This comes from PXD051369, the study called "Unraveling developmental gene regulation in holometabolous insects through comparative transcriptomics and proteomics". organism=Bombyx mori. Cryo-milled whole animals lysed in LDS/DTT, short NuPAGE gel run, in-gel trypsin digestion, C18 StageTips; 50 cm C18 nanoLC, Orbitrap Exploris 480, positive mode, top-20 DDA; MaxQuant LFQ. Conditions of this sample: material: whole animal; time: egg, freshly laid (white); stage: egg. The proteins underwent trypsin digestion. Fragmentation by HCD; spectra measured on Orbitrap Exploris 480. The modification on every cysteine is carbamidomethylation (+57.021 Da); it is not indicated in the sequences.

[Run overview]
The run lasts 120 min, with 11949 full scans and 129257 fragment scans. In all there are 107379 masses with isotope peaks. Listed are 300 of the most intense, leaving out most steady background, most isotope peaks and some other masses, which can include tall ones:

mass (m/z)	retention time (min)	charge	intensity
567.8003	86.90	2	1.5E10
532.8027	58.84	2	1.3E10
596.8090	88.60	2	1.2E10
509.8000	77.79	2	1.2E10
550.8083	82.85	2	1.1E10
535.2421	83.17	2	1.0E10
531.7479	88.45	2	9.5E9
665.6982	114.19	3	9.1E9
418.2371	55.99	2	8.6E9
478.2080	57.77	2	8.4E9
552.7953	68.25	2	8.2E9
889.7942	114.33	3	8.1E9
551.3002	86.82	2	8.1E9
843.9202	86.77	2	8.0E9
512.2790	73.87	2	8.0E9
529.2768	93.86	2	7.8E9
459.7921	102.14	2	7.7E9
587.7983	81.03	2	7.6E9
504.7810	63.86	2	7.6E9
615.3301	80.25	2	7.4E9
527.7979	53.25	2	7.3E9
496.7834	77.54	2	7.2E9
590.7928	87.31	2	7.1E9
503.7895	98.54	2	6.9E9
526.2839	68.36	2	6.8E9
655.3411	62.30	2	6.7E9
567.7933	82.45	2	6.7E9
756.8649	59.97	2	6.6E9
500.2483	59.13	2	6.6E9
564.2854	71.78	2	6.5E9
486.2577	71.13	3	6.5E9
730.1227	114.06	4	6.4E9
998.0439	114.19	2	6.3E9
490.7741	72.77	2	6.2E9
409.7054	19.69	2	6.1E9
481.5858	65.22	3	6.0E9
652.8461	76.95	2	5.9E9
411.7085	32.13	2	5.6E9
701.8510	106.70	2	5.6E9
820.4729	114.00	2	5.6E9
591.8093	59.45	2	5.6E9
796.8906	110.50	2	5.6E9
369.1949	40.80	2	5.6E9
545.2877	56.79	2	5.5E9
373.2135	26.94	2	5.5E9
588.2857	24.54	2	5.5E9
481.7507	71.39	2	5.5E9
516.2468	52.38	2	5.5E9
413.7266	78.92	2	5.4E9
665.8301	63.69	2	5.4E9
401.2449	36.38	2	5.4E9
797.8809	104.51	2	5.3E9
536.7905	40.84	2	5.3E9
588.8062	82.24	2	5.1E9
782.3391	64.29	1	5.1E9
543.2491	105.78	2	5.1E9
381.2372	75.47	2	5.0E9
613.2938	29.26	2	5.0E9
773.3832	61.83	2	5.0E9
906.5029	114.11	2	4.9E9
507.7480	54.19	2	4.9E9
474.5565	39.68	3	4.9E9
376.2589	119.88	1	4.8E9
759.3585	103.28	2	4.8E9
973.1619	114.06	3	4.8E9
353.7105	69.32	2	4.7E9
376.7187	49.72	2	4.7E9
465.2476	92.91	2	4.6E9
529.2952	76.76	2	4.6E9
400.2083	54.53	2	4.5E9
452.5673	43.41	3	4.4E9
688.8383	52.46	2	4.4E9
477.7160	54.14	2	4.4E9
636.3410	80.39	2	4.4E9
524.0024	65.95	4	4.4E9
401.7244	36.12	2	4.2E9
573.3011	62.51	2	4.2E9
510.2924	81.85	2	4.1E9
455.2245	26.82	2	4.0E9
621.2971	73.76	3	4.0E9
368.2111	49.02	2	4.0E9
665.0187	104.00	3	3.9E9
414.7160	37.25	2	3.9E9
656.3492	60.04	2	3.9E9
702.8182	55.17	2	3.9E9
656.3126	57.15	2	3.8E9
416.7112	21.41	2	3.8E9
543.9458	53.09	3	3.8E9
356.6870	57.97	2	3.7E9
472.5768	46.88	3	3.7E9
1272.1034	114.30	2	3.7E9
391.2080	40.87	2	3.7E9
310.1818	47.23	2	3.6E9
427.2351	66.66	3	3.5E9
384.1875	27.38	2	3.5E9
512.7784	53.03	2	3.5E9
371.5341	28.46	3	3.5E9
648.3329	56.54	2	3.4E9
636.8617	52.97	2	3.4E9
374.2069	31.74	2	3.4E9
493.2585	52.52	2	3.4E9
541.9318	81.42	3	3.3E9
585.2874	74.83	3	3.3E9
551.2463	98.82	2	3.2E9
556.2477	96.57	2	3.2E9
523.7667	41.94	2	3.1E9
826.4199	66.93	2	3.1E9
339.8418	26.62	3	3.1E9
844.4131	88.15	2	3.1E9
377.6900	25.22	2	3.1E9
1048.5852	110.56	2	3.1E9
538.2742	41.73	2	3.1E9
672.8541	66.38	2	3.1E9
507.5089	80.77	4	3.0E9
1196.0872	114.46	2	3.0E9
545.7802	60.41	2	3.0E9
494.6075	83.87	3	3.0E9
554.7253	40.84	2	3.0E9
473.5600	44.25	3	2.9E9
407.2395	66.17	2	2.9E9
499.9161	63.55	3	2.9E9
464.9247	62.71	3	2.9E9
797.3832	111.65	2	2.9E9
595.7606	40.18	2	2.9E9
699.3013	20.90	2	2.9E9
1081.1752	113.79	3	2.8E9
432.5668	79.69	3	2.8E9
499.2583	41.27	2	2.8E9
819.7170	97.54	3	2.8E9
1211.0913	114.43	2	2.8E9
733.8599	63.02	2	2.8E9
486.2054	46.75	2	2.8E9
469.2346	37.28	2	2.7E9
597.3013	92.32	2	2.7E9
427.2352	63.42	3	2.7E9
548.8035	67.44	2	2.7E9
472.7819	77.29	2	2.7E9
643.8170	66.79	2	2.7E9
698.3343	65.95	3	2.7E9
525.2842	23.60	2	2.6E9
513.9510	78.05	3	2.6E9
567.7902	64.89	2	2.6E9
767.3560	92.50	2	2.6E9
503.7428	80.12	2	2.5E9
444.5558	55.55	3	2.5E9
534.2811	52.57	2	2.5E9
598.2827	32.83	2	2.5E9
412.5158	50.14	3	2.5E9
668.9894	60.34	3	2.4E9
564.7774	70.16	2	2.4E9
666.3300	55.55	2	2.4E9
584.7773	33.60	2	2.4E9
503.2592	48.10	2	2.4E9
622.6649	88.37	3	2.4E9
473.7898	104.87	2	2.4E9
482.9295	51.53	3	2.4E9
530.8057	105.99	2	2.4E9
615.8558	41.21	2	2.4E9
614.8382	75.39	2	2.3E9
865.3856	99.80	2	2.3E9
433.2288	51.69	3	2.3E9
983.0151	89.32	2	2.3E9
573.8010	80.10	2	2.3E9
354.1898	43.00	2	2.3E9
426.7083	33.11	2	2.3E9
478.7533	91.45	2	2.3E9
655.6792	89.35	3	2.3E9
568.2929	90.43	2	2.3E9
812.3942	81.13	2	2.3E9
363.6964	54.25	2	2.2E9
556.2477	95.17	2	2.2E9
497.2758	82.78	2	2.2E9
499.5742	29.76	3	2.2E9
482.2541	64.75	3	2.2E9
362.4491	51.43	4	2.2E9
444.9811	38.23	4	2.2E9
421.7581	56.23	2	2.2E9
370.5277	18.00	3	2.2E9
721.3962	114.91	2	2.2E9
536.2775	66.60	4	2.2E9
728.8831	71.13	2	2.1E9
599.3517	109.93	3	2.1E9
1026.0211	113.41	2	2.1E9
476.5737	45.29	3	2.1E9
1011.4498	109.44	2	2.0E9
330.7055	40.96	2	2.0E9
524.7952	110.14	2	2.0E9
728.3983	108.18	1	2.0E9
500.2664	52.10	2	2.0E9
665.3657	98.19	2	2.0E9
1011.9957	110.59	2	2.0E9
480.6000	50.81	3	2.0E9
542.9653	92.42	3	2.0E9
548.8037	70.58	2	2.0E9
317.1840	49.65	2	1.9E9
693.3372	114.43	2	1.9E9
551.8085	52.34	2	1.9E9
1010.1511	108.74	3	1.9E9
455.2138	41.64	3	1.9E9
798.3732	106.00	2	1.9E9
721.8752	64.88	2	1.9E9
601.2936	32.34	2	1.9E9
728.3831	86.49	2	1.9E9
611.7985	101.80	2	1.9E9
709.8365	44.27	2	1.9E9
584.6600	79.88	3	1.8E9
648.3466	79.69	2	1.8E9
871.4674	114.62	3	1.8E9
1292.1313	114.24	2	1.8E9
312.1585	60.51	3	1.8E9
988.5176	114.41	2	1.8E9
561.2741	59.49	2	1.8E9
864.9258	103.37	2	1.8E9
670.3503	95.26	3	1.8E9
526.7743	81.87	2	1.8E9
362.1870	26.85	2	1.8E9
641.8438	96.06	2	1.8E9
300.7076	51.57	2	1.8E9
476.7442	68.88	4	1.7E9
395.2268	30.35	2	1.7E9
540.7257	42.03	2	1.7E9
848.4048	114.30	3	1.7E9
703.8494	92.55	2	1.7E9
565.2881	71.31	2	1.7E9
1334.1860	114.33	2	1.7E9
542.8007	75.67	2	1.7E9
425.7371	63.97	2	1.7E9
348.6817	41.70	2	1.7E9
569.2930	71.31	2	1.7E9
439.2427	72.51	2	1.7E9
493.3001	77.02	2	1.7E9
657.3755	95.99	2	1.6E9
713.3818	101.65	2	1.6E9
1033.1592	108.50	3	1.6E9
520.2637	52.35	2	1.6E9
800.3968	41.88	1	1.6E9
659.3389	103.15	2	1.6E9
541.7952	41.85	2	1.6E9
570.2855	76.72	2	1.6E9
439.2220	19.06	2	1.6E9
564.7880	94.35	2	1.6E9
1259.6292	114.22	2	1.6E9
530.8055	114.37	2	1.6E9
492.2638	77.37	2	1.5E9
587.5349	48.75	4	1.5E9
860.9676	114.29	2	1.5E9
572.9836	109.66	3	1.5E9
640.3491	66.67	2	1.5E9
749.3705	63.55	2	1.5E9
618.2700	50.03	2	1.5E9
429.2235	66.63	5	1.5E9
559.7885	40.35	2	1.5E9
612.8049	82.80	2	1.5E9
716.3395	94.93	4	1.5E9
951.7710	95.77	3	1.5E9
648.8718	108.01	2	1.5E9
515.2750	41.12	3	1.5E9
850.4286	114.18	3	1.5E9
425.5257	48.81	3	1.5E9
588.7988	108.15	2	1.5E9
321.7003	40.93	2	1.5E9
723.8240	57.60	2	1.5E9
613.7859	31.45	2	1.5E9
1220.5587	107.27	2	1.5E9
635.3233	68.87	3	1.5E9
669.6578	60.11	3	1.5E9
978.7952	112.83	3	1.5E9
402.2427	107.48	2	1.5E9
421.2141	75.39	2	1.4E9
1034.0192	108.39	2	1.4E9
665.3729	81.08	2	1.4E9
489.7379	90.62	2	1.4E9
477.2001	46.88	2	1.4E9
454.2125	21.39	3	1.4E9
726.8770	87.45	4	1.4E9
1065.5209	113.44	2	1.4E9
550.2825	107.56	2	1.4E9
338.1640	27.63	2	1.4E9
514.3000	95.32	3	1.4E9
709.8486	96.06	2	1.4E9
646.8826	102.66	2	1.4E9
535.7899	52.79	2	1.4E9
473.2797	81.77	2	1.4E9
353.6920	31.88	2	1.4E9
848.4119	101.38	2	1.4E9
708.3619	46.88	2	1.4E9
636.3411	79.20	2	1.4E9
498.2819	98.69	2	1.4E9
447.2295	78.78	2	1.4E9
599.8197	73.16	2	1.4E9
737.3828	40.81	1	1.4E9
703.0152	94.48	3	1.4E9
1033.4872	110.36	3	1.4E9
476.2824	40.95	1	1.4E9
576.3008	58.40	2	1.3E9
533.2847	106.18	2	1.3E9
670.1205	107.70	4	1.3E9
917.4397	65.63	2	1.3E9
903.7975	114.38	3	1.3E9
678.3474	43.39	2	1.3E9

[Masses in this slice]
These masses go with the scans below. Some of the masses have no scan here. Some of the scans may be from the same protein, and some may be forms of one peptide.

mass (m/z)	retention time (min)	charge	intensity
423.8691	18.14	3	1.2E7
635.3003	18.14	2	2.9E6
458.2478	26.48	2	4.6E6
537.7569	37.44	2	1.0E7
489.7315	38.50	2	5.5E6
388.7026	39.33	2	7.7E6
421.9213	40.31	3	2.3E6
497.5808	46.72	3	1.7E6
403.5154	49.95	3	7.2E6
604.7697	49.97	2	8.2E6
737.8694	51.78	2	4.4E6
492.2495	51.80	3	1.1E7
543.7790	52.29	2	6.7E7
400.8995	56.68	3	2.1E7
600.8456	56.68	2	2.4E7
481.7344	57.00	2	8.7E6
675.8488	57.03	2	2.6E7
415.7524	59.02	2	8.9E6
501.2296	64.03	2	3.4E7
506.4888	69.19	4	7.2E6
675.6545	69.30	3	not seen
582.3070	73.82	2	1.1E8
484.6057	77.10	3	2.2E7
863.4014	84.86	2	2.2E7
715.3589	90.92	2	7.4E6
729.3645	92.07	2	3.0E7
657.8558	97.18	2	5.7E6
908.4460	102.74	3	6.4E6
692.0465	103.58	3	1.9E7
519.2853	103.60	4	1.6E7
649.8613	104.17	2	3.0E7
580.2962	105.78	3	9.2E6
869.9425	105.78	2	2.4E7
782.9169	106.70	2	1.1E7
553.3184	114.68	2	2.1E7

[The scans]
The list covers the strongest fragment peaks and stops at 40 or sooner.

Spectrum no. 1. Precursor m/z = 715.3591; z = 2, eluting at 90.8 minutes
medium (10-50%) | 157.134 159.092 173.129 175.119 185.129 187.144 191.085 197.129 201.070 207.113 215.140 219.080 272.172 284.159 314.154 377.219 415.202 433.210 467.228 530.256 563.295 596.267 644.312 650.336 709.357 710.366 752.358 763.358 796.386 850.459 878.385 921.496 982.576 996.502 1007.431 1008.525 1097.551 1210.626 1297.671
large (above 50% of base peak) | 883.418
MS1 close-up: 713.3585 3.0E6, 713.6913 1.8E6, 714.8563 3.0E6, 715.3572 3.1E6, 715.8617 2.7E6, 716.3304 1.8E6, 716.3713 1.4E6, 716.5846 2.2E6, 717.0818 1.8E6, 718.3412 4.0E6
Assigned peaks: 175.119 y(1), 467.228 y(3), 596.267 y(4), 709.357 y(5), 796.386 y(6), 883.418 y(7), 996.502 y(8), 1097.551 y(9), 1210.626 y(10), 1297.671 y(11), 219.080 b(2), 433.210 b(4), 201.070 b(2)-H2O, 314.154 b(3)-H2O, 415.202 b(4)-H2O, 191.085 a(2), 187.144 int LT-CO, 197.129 int LT-H2O, 215.140 int LT, 710.366 y(5) isotope
Candidate sequences:
  MSLTISSLEYER as its M+1 isotope | 0.99

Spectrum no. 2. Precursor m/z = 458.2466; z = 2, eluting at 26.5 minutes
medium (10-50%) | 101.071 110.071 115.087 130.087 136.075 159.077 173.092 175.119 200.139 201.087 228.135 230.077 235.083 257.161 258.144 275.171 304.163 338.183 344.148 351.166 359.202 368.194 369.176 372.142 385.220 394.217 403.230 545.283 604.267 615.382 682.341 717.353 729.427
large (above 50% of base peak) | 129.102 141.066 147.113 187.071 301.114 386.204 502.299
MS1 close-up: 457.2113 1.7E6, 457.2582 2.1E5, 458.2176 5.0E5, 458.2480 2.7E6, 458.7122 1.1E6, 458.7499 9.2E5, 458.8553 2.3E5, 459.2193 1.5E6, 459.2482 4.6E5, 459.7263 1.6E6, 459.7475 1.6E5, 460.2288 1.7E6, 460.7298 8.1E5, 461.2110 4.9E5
Assigned peaks: 147.113 y(1), 275.171 y(2), 403.230 y(3), 502.299 y(4), 615.382 y(5), 729.427 y(6), 187.071 b(2), 301.114 b(3), 129.102 y(1)-H2O, 130.087 y(1)-NH3, 257.161 y(2)-H2O, 258.144 y(2)-NH3, 385.220 y(3)-H2O, 386.204 y(3)-NH3, 159.077 a(2), 200.139 int NI-CO, 228.135 int NI, 230.077 int DN, 101.071 immonium Q
Candidate sequences:
  ADNIVQQK | 0.99

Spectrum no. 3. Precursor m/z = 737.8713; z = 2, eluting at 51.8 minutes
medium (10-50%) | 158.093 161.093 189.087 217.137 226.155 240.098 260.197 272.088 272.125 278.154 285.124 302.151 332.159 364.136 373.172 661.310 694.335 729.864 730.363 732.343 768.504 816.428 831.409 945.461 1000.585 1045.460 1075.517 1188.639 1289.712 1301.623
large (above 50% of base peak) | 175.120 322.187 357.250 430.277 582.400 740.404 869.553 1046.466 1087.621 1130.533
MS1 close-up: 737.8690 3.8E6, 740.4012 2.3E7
Assigned peaks: 175.120 y(1), 430.277 y(4), 816.428 y(8), 945.461 y(9), 730.363 b(6), 1045.460 b(9), 158.093 y(1)-NH3, 217.137 a(2), 272.125 int AEA
Candidate sequences:
  MLREEAEADAALR | 0.90

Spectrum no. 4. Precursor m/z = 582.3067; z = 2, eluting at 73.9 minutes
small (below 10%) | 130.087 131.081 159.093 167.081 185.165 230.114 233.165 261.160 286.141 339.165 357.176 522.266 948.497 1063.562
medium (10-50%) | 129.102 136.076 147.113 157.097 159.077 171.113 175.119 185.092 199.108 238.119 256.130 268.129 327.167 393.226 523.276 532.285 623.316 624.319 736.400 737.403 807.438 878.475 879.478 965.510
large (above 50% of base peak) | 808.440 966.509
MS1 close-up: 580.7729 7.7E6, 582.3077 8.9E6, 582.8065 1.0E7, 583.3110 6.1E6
Assigned peaks: 175.119 y(1), 393.226 y(3), 522.266 y(4), 623.316 y(5), 736.400 y(6), 807.438 y(7), 878.475 y(8), 965.510 y(9), 199.108 b(2), 286.141 b(3), 357.176 b(4), 268.129 b(3)-H2O, 339.165 b(4)-H2O, 171.113 a(2), 230.114 int SAA, 238.119 int PSA-H2O, 256.130 int PSA, 327.167 int PSAA
Candidate sequences:
  TPSAALTEAFR | 0.99

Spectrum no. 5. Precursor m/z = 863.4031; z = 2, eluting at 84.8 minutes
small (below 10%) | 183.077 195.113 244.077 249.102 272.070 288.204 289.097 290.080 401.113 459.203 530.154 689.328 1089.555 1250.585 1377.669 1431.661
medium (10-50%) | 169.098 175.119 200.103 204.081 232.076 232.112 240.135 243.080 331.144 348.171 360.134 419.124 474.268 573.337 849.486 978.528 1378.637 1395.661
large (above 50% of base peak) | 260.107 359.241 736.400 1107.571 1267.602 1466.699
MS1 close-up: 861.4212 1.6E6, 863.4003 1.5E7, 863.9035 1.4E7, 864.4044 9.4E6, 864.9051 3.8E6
Assigned peaks: 175.119 y(1), 288.204 y(2), 359.241 y(3), 474.268 y(4), 573.337 y(5), 736.400 y(6), 849.486 y(7), 978.528 y(8), 1107.571 y(9), 1267.602 y(10), 1395.661 y(11), 1466.699 y(12), 260.107 b(2), 331.144 b(3), 459.203 b(4), 1089.555 y(9)-H2O, 1250.585 y(10)-NH3, 1378.637 y(11)-NH3, 689.328 y(11)-H2O++, 232.112 a(2), 200.103 int AQ, 204.081 int CA-CO, 232.076 int CA, 272.070 int CE-H2O, 289.097 int QC, 290.080 int CE, 360.134 int CAQ, 401.113 int CEE-H2O, 419.124 int CEE
Candidate sequences:
  VCAQCEELYVDALR | 0.99

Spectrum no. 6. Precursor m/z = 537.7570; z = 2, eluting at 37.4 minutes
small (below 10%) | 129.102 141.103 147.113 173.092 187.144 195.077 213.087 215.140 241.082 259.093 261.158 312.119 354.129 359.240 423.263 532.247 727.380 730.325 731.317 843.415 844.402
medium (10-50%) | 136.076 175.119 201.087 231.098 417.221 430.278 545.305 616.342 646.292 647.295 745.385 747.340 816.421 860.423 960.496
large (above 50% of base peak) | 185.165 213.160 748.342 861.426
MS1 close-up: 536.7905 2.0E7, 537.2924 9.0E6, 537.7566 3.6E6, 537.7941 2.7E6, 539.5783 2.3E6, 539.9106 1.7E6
Compared with scan 3, this peptide measures about 400.23 Da lighter. Recurring here: that scan's y(1), y(4) and y(8).
Assigned peaks: 175.119 y(1), 359.240 y(3), 430.278 y(4), 545.305 y(5), 616.342 y(6), 745.385 y(7), 816.421 y(8), 259.093 b(2), 727.380 y(7)-H2O, 241.082 b(2)-H2O, 312.119 b(3)-H2O, 231.098 a(2)
Candidate sequences:
  EEAEADAALR | 0.99
Apparently also in the isolation window: IVITNDQNR/2 at m/z 536.79, with 213.160 b(2), 417.221 y(3), 532.247 y(4), 646.292 y(5), 747.340 y(6), 860.423 y(7)

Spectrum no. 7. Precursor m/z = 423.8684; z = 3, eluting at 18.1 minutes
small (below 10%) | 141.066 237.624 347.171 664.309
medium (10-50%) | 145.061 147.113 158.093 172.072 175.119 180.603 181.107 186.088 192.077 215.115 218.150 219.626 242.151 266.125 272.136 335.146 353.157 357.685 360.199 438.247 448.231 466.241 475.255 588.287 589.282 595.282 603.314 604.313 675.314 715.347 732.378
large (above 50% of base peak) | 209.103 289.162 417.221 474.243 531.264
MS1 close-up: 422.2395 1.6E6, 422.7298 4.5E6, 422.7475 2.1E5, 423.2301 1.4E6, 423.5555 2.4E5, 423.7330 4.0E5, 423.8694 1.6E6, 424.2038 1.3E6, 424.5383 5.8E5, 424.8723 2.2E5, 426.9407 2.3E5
Assigned peaks: 175.119 y(1), 289.162 y(3), 360.199 y(4), 180.603 y(4)++, 417.221 y(5), 474.243 y(6), 237.624 y(6)++, 531.264 y(7), 588.287 y(8), 675.314 y(9), 209.103 b(2), 266.125 b(3), 353.157 b(4), 466.241 b(5), 595.282 b(6), 158.093 y(1)-NH3, 215.115 y(2)-NH3, 272.136 y(3)-NH3, 335.146 b(4)-H2O, 448.231 b(5)-H2O, 664.309 b(7)-H2O, 181.107 a(2), 438.247 a(5), 145.061 int GS, 172.072 int GGG, 186.088 int GGA
Candidate sequences:
  AHGSLESGGGGAGGR | 0.99

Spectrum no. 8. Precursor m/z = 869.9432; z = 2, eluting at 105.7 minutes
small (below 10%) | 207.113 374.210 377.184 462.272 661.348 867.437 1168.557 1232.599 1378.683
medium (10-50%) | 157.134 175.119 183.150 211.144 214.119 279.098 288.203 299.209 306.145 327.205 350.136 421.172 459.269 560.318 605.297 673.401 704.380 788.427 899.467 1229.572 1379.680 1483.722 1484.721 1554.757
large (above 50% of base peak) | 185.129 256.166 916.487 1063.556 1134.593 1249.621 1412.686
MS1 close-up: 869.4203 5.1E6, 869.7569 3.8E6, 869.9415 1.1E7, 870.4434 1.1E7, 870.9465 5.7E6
Assigned peaks: 175.119 y(1), 288.203 y(2), 459.269 y(4), 560.318 y(5), 673.401 y(6), 788.427 y(7), 916.487 y(8), 1063.556 y(9), 1134.593 y(10), 1249.621 y(11), 1412.686 y(12), 1483.722 y(13), 1554.757 y(14), 185.129 b(2), 256.166 b(3), 327.205 b(4), 605.297 b(6), 899.467 y(8)-NH3, 1232.599 y(11)-NH3, 157.134 a(2), 299.209 a(4), 214.119 int AAA, 279.098 int YD, 306.145 int AAY, 350.136 int AYD, 377.184 int AAAY, 421.172 int AAYD, 1484.721 y(13) isotope
Candidate sequences:
  LAAAYDAFQDLTGNLR | 0.99

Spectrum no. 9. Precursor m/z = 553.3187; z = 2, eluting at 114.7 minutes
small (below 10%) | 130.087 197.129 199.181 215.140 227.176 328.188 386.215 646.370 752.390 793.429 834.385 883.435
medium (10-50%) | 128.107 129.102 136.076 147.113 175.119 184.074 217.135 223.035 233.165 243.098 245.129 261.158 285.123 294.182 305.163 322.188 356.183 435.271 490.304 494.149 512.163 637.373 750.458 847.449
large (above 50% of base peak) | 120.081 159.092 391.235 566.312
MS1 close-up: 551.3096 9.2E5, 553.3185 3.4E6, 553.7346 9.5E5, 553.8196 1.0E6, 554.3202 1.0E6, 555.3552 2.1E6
Assigned peaks: 147.113 y(1), 294.182 y(2), 391.235 y(3), 490.304 y(4), 637.373 y(5), 750.458 y(6), 243.098 b(2), 356.183 b(3), 129.102 y(1)-H2O, 130.087 y(1)-NH3, 328.188 a(3), 120.081 immonium F
Candidate sequences:
  (ac)-AELLFVPFK | 0.99

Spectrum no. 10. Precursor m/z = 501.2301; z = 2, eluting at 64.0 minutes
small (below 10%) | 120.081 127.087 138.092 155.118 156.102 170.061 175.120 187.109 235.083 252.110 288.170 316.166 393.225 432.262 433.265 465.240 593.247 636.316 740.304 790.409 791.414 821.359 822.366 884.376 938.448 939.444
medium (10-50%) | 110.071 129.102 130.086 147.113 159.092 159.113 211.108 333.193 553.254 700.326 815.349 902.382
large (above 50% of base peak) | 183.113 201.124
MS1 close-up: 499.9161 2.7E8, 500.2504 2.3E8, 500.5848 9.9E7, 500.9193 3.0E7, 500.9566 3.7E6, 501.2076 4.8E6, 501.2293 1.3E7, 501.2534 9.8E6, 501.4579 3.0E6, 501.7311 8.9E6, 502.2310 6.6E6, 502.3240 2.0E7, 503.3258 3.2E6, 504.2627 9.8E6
Assigned peaks: 175.120 y(1), 393.225 y(3), 553.254 y(4), 700.326 y(5), 815.349 y(6), 902.382 y(7), 187.109 b(2), 884.376 y(7)-H2O, 159.113 a(2), 120.081 immonium F
Candidate sequences:
  VSDFCFAR | 0.99

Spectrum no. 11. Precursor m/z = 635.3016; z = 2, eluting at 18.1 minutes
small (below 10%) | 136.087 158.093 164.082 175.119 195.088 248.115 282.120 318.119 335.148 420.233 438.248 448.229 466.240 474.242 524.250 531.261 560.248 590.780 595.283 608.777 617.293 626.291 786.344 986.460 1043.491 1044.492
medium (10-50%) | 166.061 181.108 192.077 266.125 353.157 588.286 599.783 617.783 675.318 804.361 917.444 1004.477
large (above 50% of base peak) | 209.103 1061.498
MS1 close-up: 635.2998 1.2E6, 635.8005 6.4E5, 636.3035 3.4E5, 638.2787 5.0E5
The same neutral mass as scan 7, at another charge and at about the same time. Shared peaks include that scan's b(4), b(5), b(6), y(1), y(6), y(7), y(8) and y(9).
Assigned peaks: 175.119 y(1), 474.242 y(6), 531.261 y(7), 588.286 y(8), 675.318 y(9), 804.361 y(10), 917.444 y(11), 1004.477 y(12), 1061.498 y(13), 599.783 y(14)++, 209.103 b(2), 266.125 b(3), 353.157 b(4), 466.240 b(5), 595.283 b(6), 158.093 y(1)-NH3, 786.344 y(10)-H2O, 986.460 y(12)-H2O, 1043.491 y(13)-H2O, 590.780 y(14)-H2O++, 248.115 b(3)-H2O, 335.148 b(4)-H2O, 448.229 b(5)-H2O, 181.108 a(2), 438.248 a(5), 626.291 parent-H2O++, 195.088 int HG, 282.120 int HGS, 1044.492 y(13)-H2O isotope
Candidate sequences:
  AHGSLESGGGGAGGR | 0.99

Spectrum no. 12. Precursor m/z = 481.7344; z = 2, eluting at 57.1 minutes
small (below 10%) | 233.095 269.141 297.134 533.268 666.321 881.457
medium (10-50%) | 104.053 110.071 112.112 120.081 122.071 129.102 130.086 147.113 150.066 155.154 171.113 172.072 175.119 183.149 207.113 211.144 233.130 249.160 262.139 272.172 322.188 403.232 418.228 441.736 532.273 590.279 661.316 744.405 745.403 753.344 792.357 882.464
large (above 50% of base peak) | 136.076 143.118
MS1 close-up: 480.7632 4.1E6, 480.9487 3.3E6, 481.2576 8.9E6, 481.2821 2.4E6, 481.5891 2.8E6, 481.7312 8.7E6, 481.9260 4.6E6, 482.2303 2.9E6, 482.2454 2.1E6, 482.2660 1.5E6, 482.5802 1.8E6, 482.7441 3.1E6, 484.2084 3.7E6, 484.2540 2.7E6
Assigned peaks: 175.119 y(1), 403.232 y(3), 532.273 y(4), 661.316 y(5), 792.357 y(6), 171.113 b(2), 143.118 a(2), 104.053 immonium M
Candidate sequences:
  GLMEEVER | 0.98

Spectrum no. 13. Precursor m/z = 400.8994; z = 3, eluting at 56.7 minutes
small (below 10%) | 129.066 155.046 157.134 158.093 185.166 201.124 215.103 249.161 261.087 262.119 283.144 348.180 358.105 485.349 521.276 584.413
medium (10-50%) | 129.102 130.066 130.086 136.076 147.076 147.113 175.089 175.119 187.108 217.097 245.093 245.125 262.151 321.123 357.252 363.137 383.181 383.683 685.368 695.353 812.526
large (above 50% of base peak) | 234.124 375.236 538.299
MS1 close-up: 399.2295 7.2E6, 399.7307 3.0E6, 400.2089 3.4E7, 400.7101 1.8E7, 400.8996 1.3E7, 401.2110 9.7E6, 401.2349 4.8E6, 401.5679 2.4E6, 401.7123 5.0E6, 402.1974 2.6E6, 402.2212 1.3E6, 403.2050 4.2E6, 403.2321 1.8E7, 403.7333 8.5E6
Assigned peaks: 147.113 y(1), 357.252 y(3), 485.349 y(4), 584.413 y(5), 812.526 y(7), 129.102 y(1)-H2O, 130.086 y(1)-NH3, 147.076 a(2)
Candidate sequences:
  SSDVDIVKPLK | 0.90

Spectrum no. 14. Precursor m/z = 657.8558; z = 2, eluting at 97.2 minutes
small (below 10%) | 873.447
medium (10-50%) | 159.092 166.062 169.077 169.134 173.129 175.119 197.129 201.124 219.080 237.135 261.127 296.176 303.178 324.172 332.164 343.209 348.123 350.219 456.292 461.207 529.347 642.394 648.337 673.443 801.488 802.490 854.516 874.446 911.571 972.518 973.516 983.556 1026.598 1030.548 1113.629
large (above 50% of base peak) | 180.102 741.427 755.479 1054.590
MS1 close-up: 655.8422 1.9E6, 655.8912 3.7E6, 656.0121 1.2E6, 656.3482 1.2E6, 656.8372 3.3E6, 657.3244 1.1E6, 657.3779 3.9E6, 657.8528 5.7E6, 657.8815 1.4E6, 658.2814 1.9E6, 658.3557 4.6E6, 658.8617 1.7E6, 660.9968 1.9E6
Assigned peaks: 175.119 y(1), 303.178 y(2), 529.347 y(4), 741.427 y(6), 854.516 y(7), 983.556 y(8), 1054.590 y(9), 261.127 b(2), 332.164 b(3), 461.207 b(4), 197.129 b(2)-CH4SO, 219.080 int M(ox)A, 348.123 int M(ox)AE
Candidate sequences:
  LM(ox)AELPDLLQR | 0.99

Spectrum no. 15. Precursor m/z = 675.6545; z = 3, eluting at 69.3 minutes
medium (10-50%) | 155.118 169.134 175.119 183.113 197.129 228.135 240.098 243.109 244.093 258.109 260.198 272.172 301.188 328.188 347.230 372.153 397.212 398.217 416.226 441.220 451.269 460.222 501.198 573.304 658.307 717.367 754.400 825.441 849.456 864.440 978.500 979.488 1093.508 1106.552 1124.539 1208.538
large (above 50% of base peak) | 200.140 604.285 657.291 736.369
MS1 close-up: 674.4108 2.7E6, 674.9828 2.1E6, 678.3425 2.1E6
Assigned peaks: 175.119 y(1), 441.220 y(3), 604.285 y(4), 717.367 y(5), 864.440 y(6), 1093.508 y(8), 1208.538 y(9), 228.135 b(2), 200.140 a(2), 460.222 int EAMK
Candidate sequences:
  NLQEAMKDNDFIYHER as its M+2 isotope | 0.99

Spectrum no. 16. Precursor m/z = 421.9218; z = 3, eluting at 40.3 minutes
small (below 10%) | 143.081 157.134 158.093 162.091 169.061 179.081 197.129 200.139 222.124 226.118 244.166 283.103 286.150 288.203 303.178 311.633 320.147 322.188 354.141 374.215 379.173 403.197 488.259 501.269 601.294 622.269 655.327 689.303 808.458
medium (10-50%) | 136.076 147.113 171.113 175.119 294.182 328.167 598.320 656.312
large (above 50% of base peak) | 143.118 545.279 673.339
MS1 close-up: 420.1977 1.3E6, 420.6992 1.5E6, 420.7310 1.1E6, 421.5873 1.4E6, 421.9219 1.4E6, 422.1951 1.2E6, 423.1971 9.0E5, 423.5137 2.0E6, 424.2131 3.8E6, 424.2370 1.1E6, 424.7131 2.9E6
Assigned peaks: 147.113 y(1), 501.269 y(4), 598.320 y(5), 808.458 y(7), 143.081 b(2)
Candidate sequences:
  AAIAKPLPPQEK as its M+1 isotope | 0.85

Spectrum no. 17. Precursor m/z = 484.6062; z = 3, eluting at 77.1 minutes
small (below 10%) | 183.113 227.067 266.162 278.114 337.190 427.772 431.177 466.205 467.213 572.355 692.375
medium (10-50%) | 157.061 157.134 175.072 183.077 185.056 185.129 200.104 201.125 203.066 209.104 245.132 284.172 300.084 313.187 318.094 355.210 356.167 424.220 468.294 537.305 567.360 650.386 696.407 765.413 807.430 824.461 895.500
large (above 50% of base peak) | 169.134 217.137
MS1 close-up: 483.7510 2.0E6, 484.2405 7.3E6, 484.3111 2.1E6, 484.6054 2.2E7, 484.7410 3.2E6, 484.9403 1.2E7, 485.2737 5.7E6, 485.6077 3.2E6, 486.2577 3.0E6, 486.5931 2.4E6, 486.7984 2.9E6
Assigned peaks: 284.172 y(2), 355.210 y(3), 468.294 y(4), 567.360 y(5), 696.407 y(6), 824.461 y(7), 895.500 y(8), 245.132 b(2), 266.162 y(2)-H2O, 807.430 y(7)-NH3, 217.137 a(2), 313.187 int LAQ
Candidate sequences:
  LMLAQAQEVIAHK | 0.99

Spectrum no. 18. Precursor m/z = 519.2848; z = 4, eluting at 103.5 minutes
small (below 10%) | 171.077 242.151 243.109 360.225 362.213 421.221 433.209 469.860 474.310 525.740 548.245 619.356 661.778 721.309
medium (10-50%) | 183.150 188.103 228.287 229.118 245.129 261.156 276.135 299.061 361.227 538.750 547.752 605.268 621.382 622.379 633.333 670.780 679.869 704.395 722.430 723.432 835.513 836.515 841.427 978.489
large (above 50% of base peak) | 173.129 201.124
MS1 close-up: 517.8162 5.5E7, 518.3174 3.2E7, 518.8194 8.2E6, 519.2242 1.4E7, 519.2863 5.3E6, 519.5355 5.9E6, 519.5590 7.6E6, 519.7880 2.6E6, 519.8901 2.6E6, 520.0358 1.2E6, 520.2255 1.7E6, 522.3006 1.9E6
Assigned peaks: 633.333 y(7), 841.427 y(9), 421.221 y(9)++, 978.489 y(10), 679.869 y(14)++, 229.118 b(2), 201.124 a(2), 242.151 int AGL, 276.135 int FAG
Candidate sequences:
  DLFAGLVPLAVHHAAAASSAR | 0.90

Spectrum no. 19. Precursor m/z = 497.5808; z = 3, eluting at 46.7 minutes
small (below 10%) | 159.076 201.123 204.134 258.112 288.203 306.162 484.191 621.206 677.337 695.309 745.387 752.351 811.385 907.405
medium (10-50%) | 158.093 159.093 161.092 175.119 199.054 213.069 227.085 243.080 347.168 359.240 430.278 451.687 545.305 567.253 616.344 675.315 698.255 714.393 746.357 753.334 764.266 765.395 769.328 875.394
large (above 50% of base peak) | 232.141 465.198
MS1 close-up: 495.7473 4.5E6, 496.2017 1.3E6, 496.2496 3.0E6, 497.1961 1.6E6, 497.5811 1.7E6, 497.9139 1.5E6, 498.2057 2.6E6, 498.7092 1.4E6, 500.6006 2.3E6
Relative to scan 3, the neutral mass is about 15.99 Da heavier. The peaks in common include scan 3's y(1) and y(4). Shifted by that mass: that scan's b(6) to 746.357.
Assigned peaks: 175.119 y(1), 288.203 y(2), 359.240 y(3), 430.278 y(4), 545.305 y(5), 616.344 y(6), 745.387 y(7), 675.315 b(5), 746.357 b(6), 875.394 b(7), 158.093 y(1)-NH3
Candidate sequences:
  M(ox)LREEAEADAALR | 0.99

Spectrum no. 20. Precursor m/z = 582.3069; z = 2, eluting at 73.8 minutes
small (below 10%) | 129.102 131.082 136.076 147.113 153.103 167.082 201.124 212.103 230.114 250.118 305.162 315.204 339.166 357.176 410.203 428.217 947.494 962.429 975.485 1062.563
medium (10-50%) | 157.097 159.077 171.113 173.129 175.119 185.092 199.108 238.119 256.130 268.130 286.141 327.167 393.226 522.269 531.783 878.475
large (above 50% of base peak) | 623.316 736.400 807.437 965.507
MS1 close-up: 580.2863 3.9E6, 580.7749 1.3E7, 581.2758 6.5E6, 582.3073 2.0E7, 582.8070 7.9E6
Same precursor as scan 4 and at about the same time. Recurring here: that scan's y(1), y(3), y(4), y(5), y(6), y(7), y(8) and y(9).
Assigned peaks: 175.119 y(1), 393.226 y(3), 522.269 y(4), 623.316 y(5), 736.400 y(6), 807.437 y(7), 878.475 y(8), 965.507 y(9), 1062.563 y(10), 531.783 y(10)++, 199.108 b(2), 286.141 b(3), 357.176 b(4), 428.217 b(5), 305.162 y(2)-NH3, 947.494 y(9)-H2O, 268.130 b(3)-H2O, 339.166 b(4)-H2O, 410.203 b(5)-H2O, 171.113 a(2), 131.082 int SA-CO, 157.097 int PS-CO, 159.077 int SA, 167.082 int PS-H2O, 185.092 int PS, 212.103 int SAA-H2O, 230.114 int SAA, 238.119 int PSA-H2O, 256.130 int PSA, 327.167 int PSAA
Candidate sequences:
  TPSAALTEAFR | 0.99

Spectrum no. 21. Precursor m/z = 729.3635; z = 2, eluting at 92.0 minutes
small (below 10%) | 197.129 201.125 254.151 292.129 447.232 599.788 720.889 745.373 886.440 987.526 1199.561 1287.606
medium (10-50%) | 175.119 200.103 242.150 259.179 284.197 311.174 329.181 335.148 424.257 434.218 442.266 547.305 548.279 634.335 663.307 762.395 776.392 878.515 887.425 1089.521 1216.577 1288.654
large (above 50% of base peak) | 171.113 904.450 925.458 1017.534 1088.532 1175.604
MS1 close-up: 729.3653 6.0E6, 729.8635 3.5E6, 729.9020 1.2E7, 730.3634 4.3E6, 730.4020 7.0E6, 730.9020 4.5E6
Assigned peaks: 175.119 y(1), 335.148 y(2), 434.218 y(3), 547.305 y(4), 634.335 y(5), 762.395 y(6), 925.458 y(7), 1216.577 y(9), 1287.606 y(10), 171.113 b(2), 242.150 b(3), 745.373 y(6)-NH3, 1199.561 y(9)-NH3, 599.788 y(9)-H2O++, 200.103 int AQ, 201.125 int SL, 292.129 int QY, 311.174 int QSL-H2O, 329.181 int QSL
Candidate sequences:
  GLAQYYQSLVCR | 0.99

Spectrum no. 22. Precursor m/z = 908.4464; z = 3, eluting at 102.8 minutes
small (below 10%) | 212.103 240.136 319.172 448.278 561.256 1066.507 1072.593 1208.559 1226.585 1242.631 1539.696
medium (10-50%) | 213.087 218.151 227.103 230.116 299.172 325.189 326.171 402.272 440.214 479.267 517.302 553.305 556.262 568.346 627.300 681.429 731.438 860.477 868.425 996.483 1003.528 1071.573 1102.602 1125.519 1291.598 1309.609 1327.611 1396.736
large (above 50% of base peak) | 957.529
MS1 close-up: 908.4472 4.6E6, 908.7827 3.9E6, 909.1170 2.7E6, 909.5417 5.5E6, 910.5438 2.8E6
Assigned peaks: 218.151 y(2), 402.272 y(4), 517.302 y(5), 731.438 y(7), 860.477 y(8), 957.529 y(9), 479.267 y(9)++, 1071.573 y(10), 1396.736 y(13), 299.172 b(3), 561.256 b(5), 868.425 b(8), 996.483 b(9), 1125.519 b(10), 1226.585 b(11), 1327.611 b(12), 1539.696 b(14), 1208.559 b(11)-H2O, 1309.609 b(12)-H2O, 212.103 int NP, 213.087 int PD, 227.103 int PE, 325.189 int LNP, 326.171 int PDL, 440.214 int PDLN, 556.262 int PETLD, 627.300 int PETLDA
Candidate sequences:
  ANIMMAVHQETTPDLNPETLDALAK | 0.90

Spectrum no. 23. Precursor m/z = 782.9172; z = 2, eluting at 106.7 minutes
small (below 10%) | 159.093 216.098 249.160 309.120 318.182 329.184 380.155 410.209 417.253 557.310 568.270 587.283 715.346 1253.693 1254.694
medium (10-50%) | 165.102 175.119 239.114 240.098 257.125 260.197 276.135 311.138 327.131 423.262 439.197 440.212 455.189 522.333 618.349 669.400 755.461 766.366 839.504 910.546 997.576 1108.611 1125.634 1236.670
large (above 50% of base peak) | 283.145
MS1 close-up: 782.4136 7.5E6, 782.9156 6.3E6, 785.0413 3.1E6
Assigned peaks: 260.197 y(2), 423.262 y(3), 522.333 y(4), 669.400 y(5), 839.504 y(7), 910.546 y(8), 997.576 y(9), 1125.634 y(10), 1253.693 y(11), 311.138 b(2), 439.197 b(3), 1108.611 y(10)-NH3, 1236.670 y(11)-NH3, 618.349 y(11)-H2O++, 283.145 a(2), 216.098 int QS, 257.125 int QQ, 276.135 int FQ, 318.182 int GIF, 329.184 int SAGI, 410.209 int FVY, 417.253 int GIFV, 1254.694 y(11) isotope
Candidate sequences:
  YFQQSAGIFVYLK as its M+1 isotope | 0.99

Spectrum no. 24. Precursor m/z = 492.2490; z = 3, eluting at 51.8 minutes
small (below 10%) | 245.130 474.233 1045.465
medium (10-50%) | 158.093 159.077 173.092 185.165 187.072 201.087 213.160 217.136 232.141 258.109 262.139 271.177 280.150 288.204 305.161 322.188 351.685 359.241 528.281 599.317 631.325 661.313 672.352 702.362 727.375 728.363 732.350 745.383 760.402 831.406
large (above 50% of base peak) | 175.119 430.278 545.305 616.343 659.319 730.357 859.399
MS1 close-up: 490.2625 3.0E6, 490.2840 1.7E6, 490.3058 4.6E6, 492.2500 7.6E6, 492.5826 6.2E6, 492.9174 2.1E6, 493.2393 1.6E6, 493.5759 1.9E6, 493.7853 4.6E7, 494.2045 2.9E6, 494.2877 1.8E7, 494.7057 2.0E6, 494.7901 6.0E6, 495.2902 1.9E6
Same neutral mass as scan 3, at another charge and at about the same time. Shared peaks include that scan's b(6), b(9), y(1) and y(4).
Assigned peaks: 175.119 y(1), 288.204 y(2), 359.241 y(3), 430.278 y(4), 545.305 y(5), 616.343 y(6), 745.383 y(7), 672.352 y(12)++, 245.130 b(2), 659.319 b(5), 730.357 b(6), 859.399 b(7), 1045.465 b(9), 158.093 y(1)-NH3, 271.177 y(2)-NH3, 528.281 y(5)-NH3, 599.317 y(6)-NH3, 727.375 y(7)-H2O, 728.363 y(7)-NH3, 217.136 a(2), 631.325 a(5), 702.362 a(6), 831.406 a(7), 159.077 int AD-CO, 173.092 int EA-CO, 187.072 int AD, 201.087 int EA, 258.109 int ADA
Candidate sequences:
  MLREEAEADAALR | 0.99

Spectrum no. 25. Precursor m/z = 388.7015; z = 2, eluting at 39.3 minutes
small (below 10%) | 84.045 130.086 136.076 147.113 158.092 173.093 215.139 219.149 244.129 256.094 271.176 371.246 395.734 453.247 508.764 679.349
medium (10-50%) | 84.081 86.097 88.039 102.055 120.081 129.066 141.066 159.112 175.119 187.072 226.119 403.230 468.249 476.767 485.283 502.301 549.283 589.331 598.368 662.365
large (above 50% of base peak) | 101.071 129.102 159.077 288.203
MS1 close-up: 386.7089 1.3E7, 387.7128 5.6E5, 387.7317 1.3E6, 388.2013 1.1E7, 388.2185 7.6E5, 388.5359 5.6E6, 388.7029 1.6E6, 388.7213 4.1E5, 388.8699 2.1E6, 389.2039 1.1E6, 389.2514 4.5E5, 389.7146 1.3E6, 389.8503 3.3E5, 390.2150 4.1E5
Assigned peaks: 175.119 y(1), 288.203 y(2), 403.230 y(3), 502.301 y(4), 589.331 y(5), 187.072 b(2), 158.092 y(1)-NH3, 271.176 y(2)-NH3, 256.094 b(3)-H2O, 88.039 a(1), 159.077 a(2), 86.097 immonium L/I
Candidate sequences:
  DASVDLR as its M+1 isotope | 0.99

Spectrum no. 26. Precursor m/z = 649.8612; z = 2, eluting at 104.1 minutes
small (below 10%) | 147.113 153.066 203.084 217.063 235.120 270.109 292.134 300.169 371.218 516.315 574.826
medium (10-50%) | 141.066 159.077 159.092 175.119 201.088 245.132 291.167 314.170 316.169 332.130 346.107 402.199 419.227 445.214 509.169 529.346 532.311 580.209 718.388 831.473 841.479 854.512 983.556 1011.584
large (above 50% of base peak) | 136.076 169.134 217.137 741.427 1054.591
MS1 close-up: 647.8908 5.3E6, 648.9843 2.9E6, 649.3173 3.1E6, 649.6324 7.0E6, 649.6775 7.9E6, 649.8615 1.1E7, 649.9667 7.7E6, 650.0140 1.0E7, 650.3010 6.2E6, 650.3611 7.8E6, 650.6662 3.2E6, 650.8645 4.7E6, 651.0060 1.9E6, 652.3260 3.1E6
Compared with scan 14, the neutral mass is about 15.99 Da lighter. Recurring here: that scan's y(1), y(4), y(6), y(7), y(8) and y(9). Shifted by that mass: scan 14's b(2) to 245.132, b(3) to 316.169, b(4) to 445.214.
Assigned peaks: 175.119 y(1), 529.346 y(4), 741.427 y(6), 371.218 y(6)++, 854.512 y(7), 983.556 y(8), 1054.591 y(9), 245.132 b(2), 316.169 b(3), 445.214 b(4), 217.137 a(2), 201.088 int AE, 203.084 int MA, 314.170 int AEL, 332.130 int MAE
Candidate sequences:
  LMAELPDLLQR | 0.99

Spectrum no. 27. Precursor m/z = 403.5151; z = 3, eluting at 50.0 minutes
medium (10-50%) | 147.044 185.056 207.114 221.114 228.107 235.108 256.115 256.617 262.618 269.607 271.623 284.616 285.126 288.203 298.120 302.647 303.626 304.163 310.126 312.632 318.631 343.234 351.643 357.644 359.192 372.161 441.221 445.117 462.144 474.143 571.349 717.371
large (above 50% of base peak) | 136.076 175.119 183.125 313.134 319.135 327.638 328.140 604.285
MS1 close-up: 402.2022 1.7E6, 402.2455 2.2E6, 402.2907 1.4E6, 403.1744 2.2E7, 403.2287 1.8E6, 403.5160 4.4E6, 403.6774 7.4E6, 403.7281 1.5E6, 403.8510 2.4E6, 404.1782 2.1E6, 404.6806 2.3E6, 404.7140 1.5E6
Assigned peaks: 175.119 y(1), 304.163 y(2), 441.221 y(3), 221.114 y(3)++, 604.285 y(4), 302.647 y(4)++, 717.371 y(5), 359.192 y(5)++, 136.076 immonium Y
Candidate sequences:
  DNDFIYHER | 0.99

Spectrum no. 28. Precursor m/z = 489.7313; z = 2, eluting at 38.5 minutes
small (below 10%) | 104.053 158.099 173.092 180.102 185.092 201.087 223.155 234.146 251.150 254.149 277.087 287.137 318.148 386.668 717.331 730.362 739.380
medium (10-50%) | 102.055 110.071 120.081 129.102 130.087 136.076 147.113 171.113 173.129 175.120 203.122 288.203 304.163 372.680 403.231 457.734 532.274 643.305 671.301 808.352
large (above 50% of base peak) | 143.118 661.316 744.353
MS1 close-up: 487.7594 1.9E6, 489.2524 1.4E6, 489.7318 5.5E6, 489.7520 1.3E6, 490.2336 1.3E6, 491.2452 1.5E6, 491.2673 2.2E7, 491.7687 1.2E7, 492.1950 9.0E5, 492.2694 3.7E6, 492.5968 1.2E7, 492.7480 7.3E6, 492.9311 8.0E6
Relative to scan 12, the neutral mass is about 15.99 Da heavier. Shared peaks include that scan's b(2), y(1), y(3), y(4) and y(5). Shifted by that mass: that scan's y(6) to 808.352.
Assigned peaks: 175.120 y(1), 304.163 y(2), 403.231 y(3), 532.274 y(4), 661.316 y(5), 808.352 y(6), 171.113 b(2), 318.148 b(3), 287.137 y(2)-NH3, 643.305 y(5)-H2O, 744.353 y(6)-CH4SO, 254.149 b(3)-CH4SO, 143.118 a(2), 457.734 parent-CH4SO++, 277.087 int M(ox)E, 102.055 immonium E, 104.053 immonium M
Candidate sequences:
  GLM(ox)EEVER | 0.99

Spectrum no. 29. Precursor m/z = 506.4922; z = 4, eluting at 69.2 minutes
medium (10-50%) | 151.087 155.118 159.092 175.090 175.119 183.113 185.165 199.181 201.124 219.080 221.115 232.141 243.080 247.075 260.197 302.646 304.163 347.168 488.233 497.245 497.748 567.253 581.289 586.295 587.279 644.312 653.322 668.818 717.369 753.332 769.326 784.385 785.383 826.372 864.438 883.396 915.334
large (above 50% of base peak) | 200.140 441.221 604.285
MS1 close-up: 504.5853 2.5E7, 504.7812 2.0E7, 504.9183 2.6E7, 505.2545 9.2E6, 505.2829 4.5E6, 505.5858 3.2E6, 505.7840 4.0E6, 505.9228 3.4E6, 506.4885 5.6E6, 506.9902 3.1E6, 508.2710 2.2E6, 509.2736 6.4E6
Compared with scan 27, this peptide measures about 814.42 Da heavier. Recurring here: scan 27's y(1), y(2), y(3), y(3)++, y(4), y(4)++ and y(5).
Assigned peaks: 175.119 y(1), 304.163 y(2), 441.221 y(3), 221.115 y(3)++, 604.285 y(4), 302.646 y(4)++, 717.369 y(5), 864.438 y(6), 668.818 y(10)++, 200.140 a(2)
Candidate sequences:
  NLQEAMKDNDFIYHER | 0.90

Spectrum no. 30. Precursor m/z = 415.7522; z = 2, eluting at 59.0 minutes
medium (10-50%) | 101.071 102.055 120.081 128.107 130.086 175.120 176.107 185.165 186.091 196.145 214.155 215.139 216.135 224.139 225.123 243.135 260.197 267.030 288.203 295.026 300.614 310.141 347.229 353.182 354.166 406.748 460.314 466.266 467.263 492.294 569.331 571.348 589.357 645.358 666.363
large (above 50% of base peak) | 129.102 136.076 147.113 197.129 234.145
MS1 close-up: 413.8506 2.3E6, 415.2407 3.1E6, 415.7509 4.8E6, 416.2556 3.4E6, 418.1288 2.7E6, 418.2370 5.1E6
Assigned peaks: 147.113 y(1), 234.145 y(2), 347.229 y(3), 460.314 y(4), 589.357 y(5), 129.102 y(1)-H2O, 130.086 y(1)-NH3, 216.135 y(2)-H2O, 571.348 y(5)-H2O, 224.139 b(2)-H2O, 225.123 b(2)-NH3, 353.182 b(3)-H2O, 354.166 b(3)-NH3, 466.266 b(4)-H2O, 101.071 a(1), 214.155 a(2), 406.748 parent-H2O++, 215.139 int LE-CO, 243.135 int LE, 102.055 immonium E
Candidate sequences:
  QLELISK | 0.99

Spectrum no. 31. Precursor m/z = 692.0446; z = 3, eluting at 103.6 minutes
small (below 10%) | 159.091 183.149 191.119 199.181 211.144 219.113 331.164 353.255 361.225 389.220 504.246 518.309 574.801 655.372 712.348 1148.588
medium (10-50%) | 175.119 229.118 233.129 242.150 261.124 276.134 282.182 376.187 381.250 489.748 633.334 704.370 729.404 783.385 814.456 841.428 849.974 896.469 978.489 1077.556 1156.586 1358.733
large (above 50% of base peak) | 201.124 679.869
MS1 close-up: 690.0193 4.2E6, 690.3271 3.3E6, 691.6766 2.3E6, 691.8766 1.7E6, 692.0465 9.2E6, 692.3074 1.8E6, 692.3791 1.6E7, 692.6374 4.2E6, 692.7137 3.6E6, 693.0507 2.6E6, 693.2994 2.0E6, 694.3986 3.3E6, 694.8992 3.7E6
Same neutral mass as scan 18, at another charge and at about the same time. Recurring here: that scan's b(2), y(7), y(9), y(10) and y(14)++.
Assigned peaks: 175.119 y(1), 633.334 y(7), 704.370 y(8), 841.428 y(9), 978.489 y(10), 489.748 y(10)++, 1077.556 y(11), 1148.588 y(12), 574.801 y(12)++, 1358.733 y(14), 679.869 y(14)++, 729.404 y(15)++, 814.456 y(17)++, 849.974 y(18)++, 229.118 b(2), 376.187 b(3), 504.246 b(5), 201.124 a(2), 183.149 int PL-CO, 191.119 int FA-CO, 211.144 int PL, 219.113 int FA, 242.150 int AGL, 276.134 int FAG, 282.182 int PLA, 381.250 int VPLA, 389.220 int LFAG, 518.309 int PLAVH, 655.372 int PLAVHH
Candidate sequences:
  DLFAGLVPLAVHHAAAASSAR | 0.99

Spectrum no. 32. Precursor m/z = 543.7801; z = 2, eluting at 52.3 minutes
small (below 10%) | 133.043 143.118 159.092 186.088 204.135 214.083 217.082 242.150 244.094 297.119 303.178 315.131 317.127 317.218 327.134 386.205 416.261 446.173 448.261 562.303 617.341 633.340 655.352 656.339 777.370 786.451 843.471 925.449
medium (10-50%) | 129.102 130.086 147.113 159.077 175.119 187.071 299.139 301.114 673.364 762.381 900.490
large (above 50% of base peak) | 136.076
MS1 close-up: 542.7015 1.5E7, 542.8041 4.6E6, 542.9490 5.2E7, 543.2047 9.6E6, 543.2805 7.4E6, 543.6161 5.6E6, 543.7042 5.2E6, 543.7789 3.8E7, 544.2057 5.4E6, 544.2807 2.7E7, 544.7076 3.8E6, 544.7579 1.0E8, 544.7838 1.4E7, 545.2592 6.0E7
Assigned peaks: 175.119 y(1), 303.178 y(2), 416.261 y(3), 673.364 y(5), 786.451 y(6), 843.471 y(7), 900.490 y(8), 187.071 b(2), 244.094 b(3), 301.114 b(4), 655.352 y(5)-H2O, 656.339 y(5)-NH3, 159.077 a(2), 186.088 int AGG
Candidate sequences:
  DAGGLQELQR | 0.99

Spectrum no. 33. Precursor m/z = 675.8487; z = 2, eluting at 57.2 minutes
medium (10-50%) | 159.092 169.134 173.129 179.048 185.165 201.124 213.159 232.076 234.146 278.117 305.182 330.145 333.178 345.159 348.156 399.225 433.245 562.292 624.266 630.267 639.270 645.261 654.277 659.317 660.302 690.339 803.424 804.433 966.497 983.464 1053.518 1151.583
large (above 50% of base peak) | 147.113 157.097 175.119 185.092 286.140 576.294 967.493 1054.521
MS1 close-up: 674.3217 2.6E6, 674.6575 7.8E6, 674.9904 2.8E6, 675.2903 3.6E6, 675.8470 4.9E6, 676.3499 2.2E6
Assigned peaks: 147.113 y(1), 234.146 y(2), 305.182 y(3), 433.245 y(4), 562.292 y(5), 690.339 y(6), 803.424 y(7), 966.497 y(8), 1053.518 y(9), 201.124 b(2), 173.129 a(2), 330.145 int PSY-H2O, 348.156 int PSY
Candidate sequences:
  LSPSYLQEQASK | 0.99

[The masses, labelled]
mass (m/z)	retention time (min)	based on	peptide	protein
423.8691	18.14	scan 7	AHGSLESGGGGAGGR	BRO1 domain-containing protein (A0A8R1WH06)
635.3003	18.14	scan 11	AHGSLESGGGGAGGR	BRO1 domain-containing protein (A0A8R1WH06)
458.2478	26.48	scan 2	ADNIVQQK	BRO1 domain-containing protein (A0A8R1WH06)
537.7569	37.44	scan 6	EEAEADAALR	BRO1 domain-containing protein (A0A8R1WH06)
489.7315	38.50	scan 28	GLM(ox)EEVER	BRO1 domain-containing protein (A0A8R1WH06)
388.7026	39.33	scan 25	DASVDLR as its M+1 isotope	BRO1 domain-containing protein (A0A8R1WH06)
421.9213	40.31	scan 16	AAIAKPLPPQEK as its M+1 isotope	BRO1 domain-containing protein (A0A8R1WH06)
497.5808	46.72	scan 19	M(ox)LREEAEADAALR	BRO1 domain-containing protein (A0A8R1WH06)
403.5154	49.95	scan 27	DNDFIYHER	BRO1 domain-containing protein (A0A8R1WH06)
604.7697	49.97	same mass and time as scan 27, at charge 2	DNDFIYHER	BRO1 domain-containing protein (A0A8R1WH06)
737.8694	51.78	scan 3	MLREEAEADAALR	BRO1 domain-containing protein (A0A8R1WH06)
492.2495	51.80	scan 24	MLREEAEADAALR	BRO1 domain-containing protein (A0A8R1WH06)
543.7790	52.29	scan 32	DAGGLQELQR	BRO1 domain-containing protein (A0A8R1WH06)
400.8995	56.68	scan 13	SSDVDIVKPLK	BRO1 domain-containing protein (A0A8R1WH06)
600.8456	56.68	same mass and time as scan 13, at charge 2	SSDVDIVKPLK	BRO1 domain-containing protein (A0A8R1WH06)
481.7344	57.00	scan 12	GLMEEVER	BRO1 domain-containing protein (A0A8R1WH06)
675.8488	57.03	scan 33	LSPSYLQEQASK	BRO1 domain-containing protein (A0A8R1WH06)
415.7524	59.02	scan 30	QLELISK	BRO1 domain-containing protein (A0A8R1WH06)
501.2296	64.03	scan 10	VSDFCFAR	BRO1 domain-containing protein (A0A8R1WH06)
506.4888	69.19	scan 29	NLQEAMKDNDFIYHER	BRO1 domain-containing protein (A0A8R1WH06)
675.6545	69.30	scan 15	NLQEAMKDNDFIYHER as its M+2 isotope	BRO1 domain-containing protein (A0A8R1WH06)
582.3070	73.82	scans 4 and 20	TPSAALTEAFR	BRO1 domain-containing protein (A0A8R1WH06)
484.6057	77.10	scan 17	LMLAQAQEVIAHK	BRO1 domain-containing protein (A0A8R1WH06)
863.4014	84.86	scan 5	VCAQCEELYVDALR	BRO1 domain-containing protein (A0A8R1WH06)
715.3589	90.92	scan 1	MSLTISSLEYER as its M+1 isotope	BRO1 domain-containing protein (A0A8R1WH06)
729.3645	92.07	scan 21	GLAQYYQSLVCR	BRO1 domain-containing protein (A0A8R1WH06)
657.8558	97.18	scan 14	LM(ox)AELPDLLQR	BRO1 domain-containing protein (A0A8R1WH06)
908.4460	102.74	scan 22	ANIMMAVHQETTPDLNPETLDALAK	BRO1 domain-containing protein (A0A8R1WH06)
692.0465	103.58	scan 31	DLFAGLVPLAVHHAAAASSAR	BRO1 domain-containing protein (A0A8R1WH06)
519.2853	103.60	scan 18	DLFAGLVPLAVHHAAAASSAR	BRO1 domain-containing protein (A0A8R1WH06)
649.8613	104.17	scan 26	LMAELPDLLQR	BRO1 domain-containing protein (A0A8R1WH06)
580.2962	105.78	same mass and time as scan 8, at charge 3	LAAAYDAFQDLTGNLR	BRO1 domain-containing protein (A0A8R1WH06)
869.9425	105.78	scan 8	LAAAYDAFQDLTGNLR	BRO1 domain-containing protein (A0A8R1WH06)
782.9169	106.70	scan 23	YFQQSAGIFVYLK as its M+1 isotope	BRO1 domain-containing protein (A0A8R1WH06)
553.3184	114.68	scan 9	(ac)-AELLFVPFK	BRO1 domain-containing protein (A0A8R1WH06)

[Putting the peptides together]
- Scans 1, 2, 3, 4, 5, 6, 7, 8, 9, 10, 11, 12, 13, 14, 15, 16, 17, 18, 19, 20, 21, 22, 23, 24, 25, 26, 27, 28, 29, 30, 31, 32 and 33: 25 peptides of BRO1 domain-containing protein (A0A8R1WH06). These scans cover residues 2-10, 12-22, 104-115, 147-197, 211-224, 252-263, 289-300, 304-319, 325-343, 350-370, 424-444, 455-467, 477-487, 503-510, 551-558, 572-578, 629-643, 650-665 and 685-692 of its 825 residues.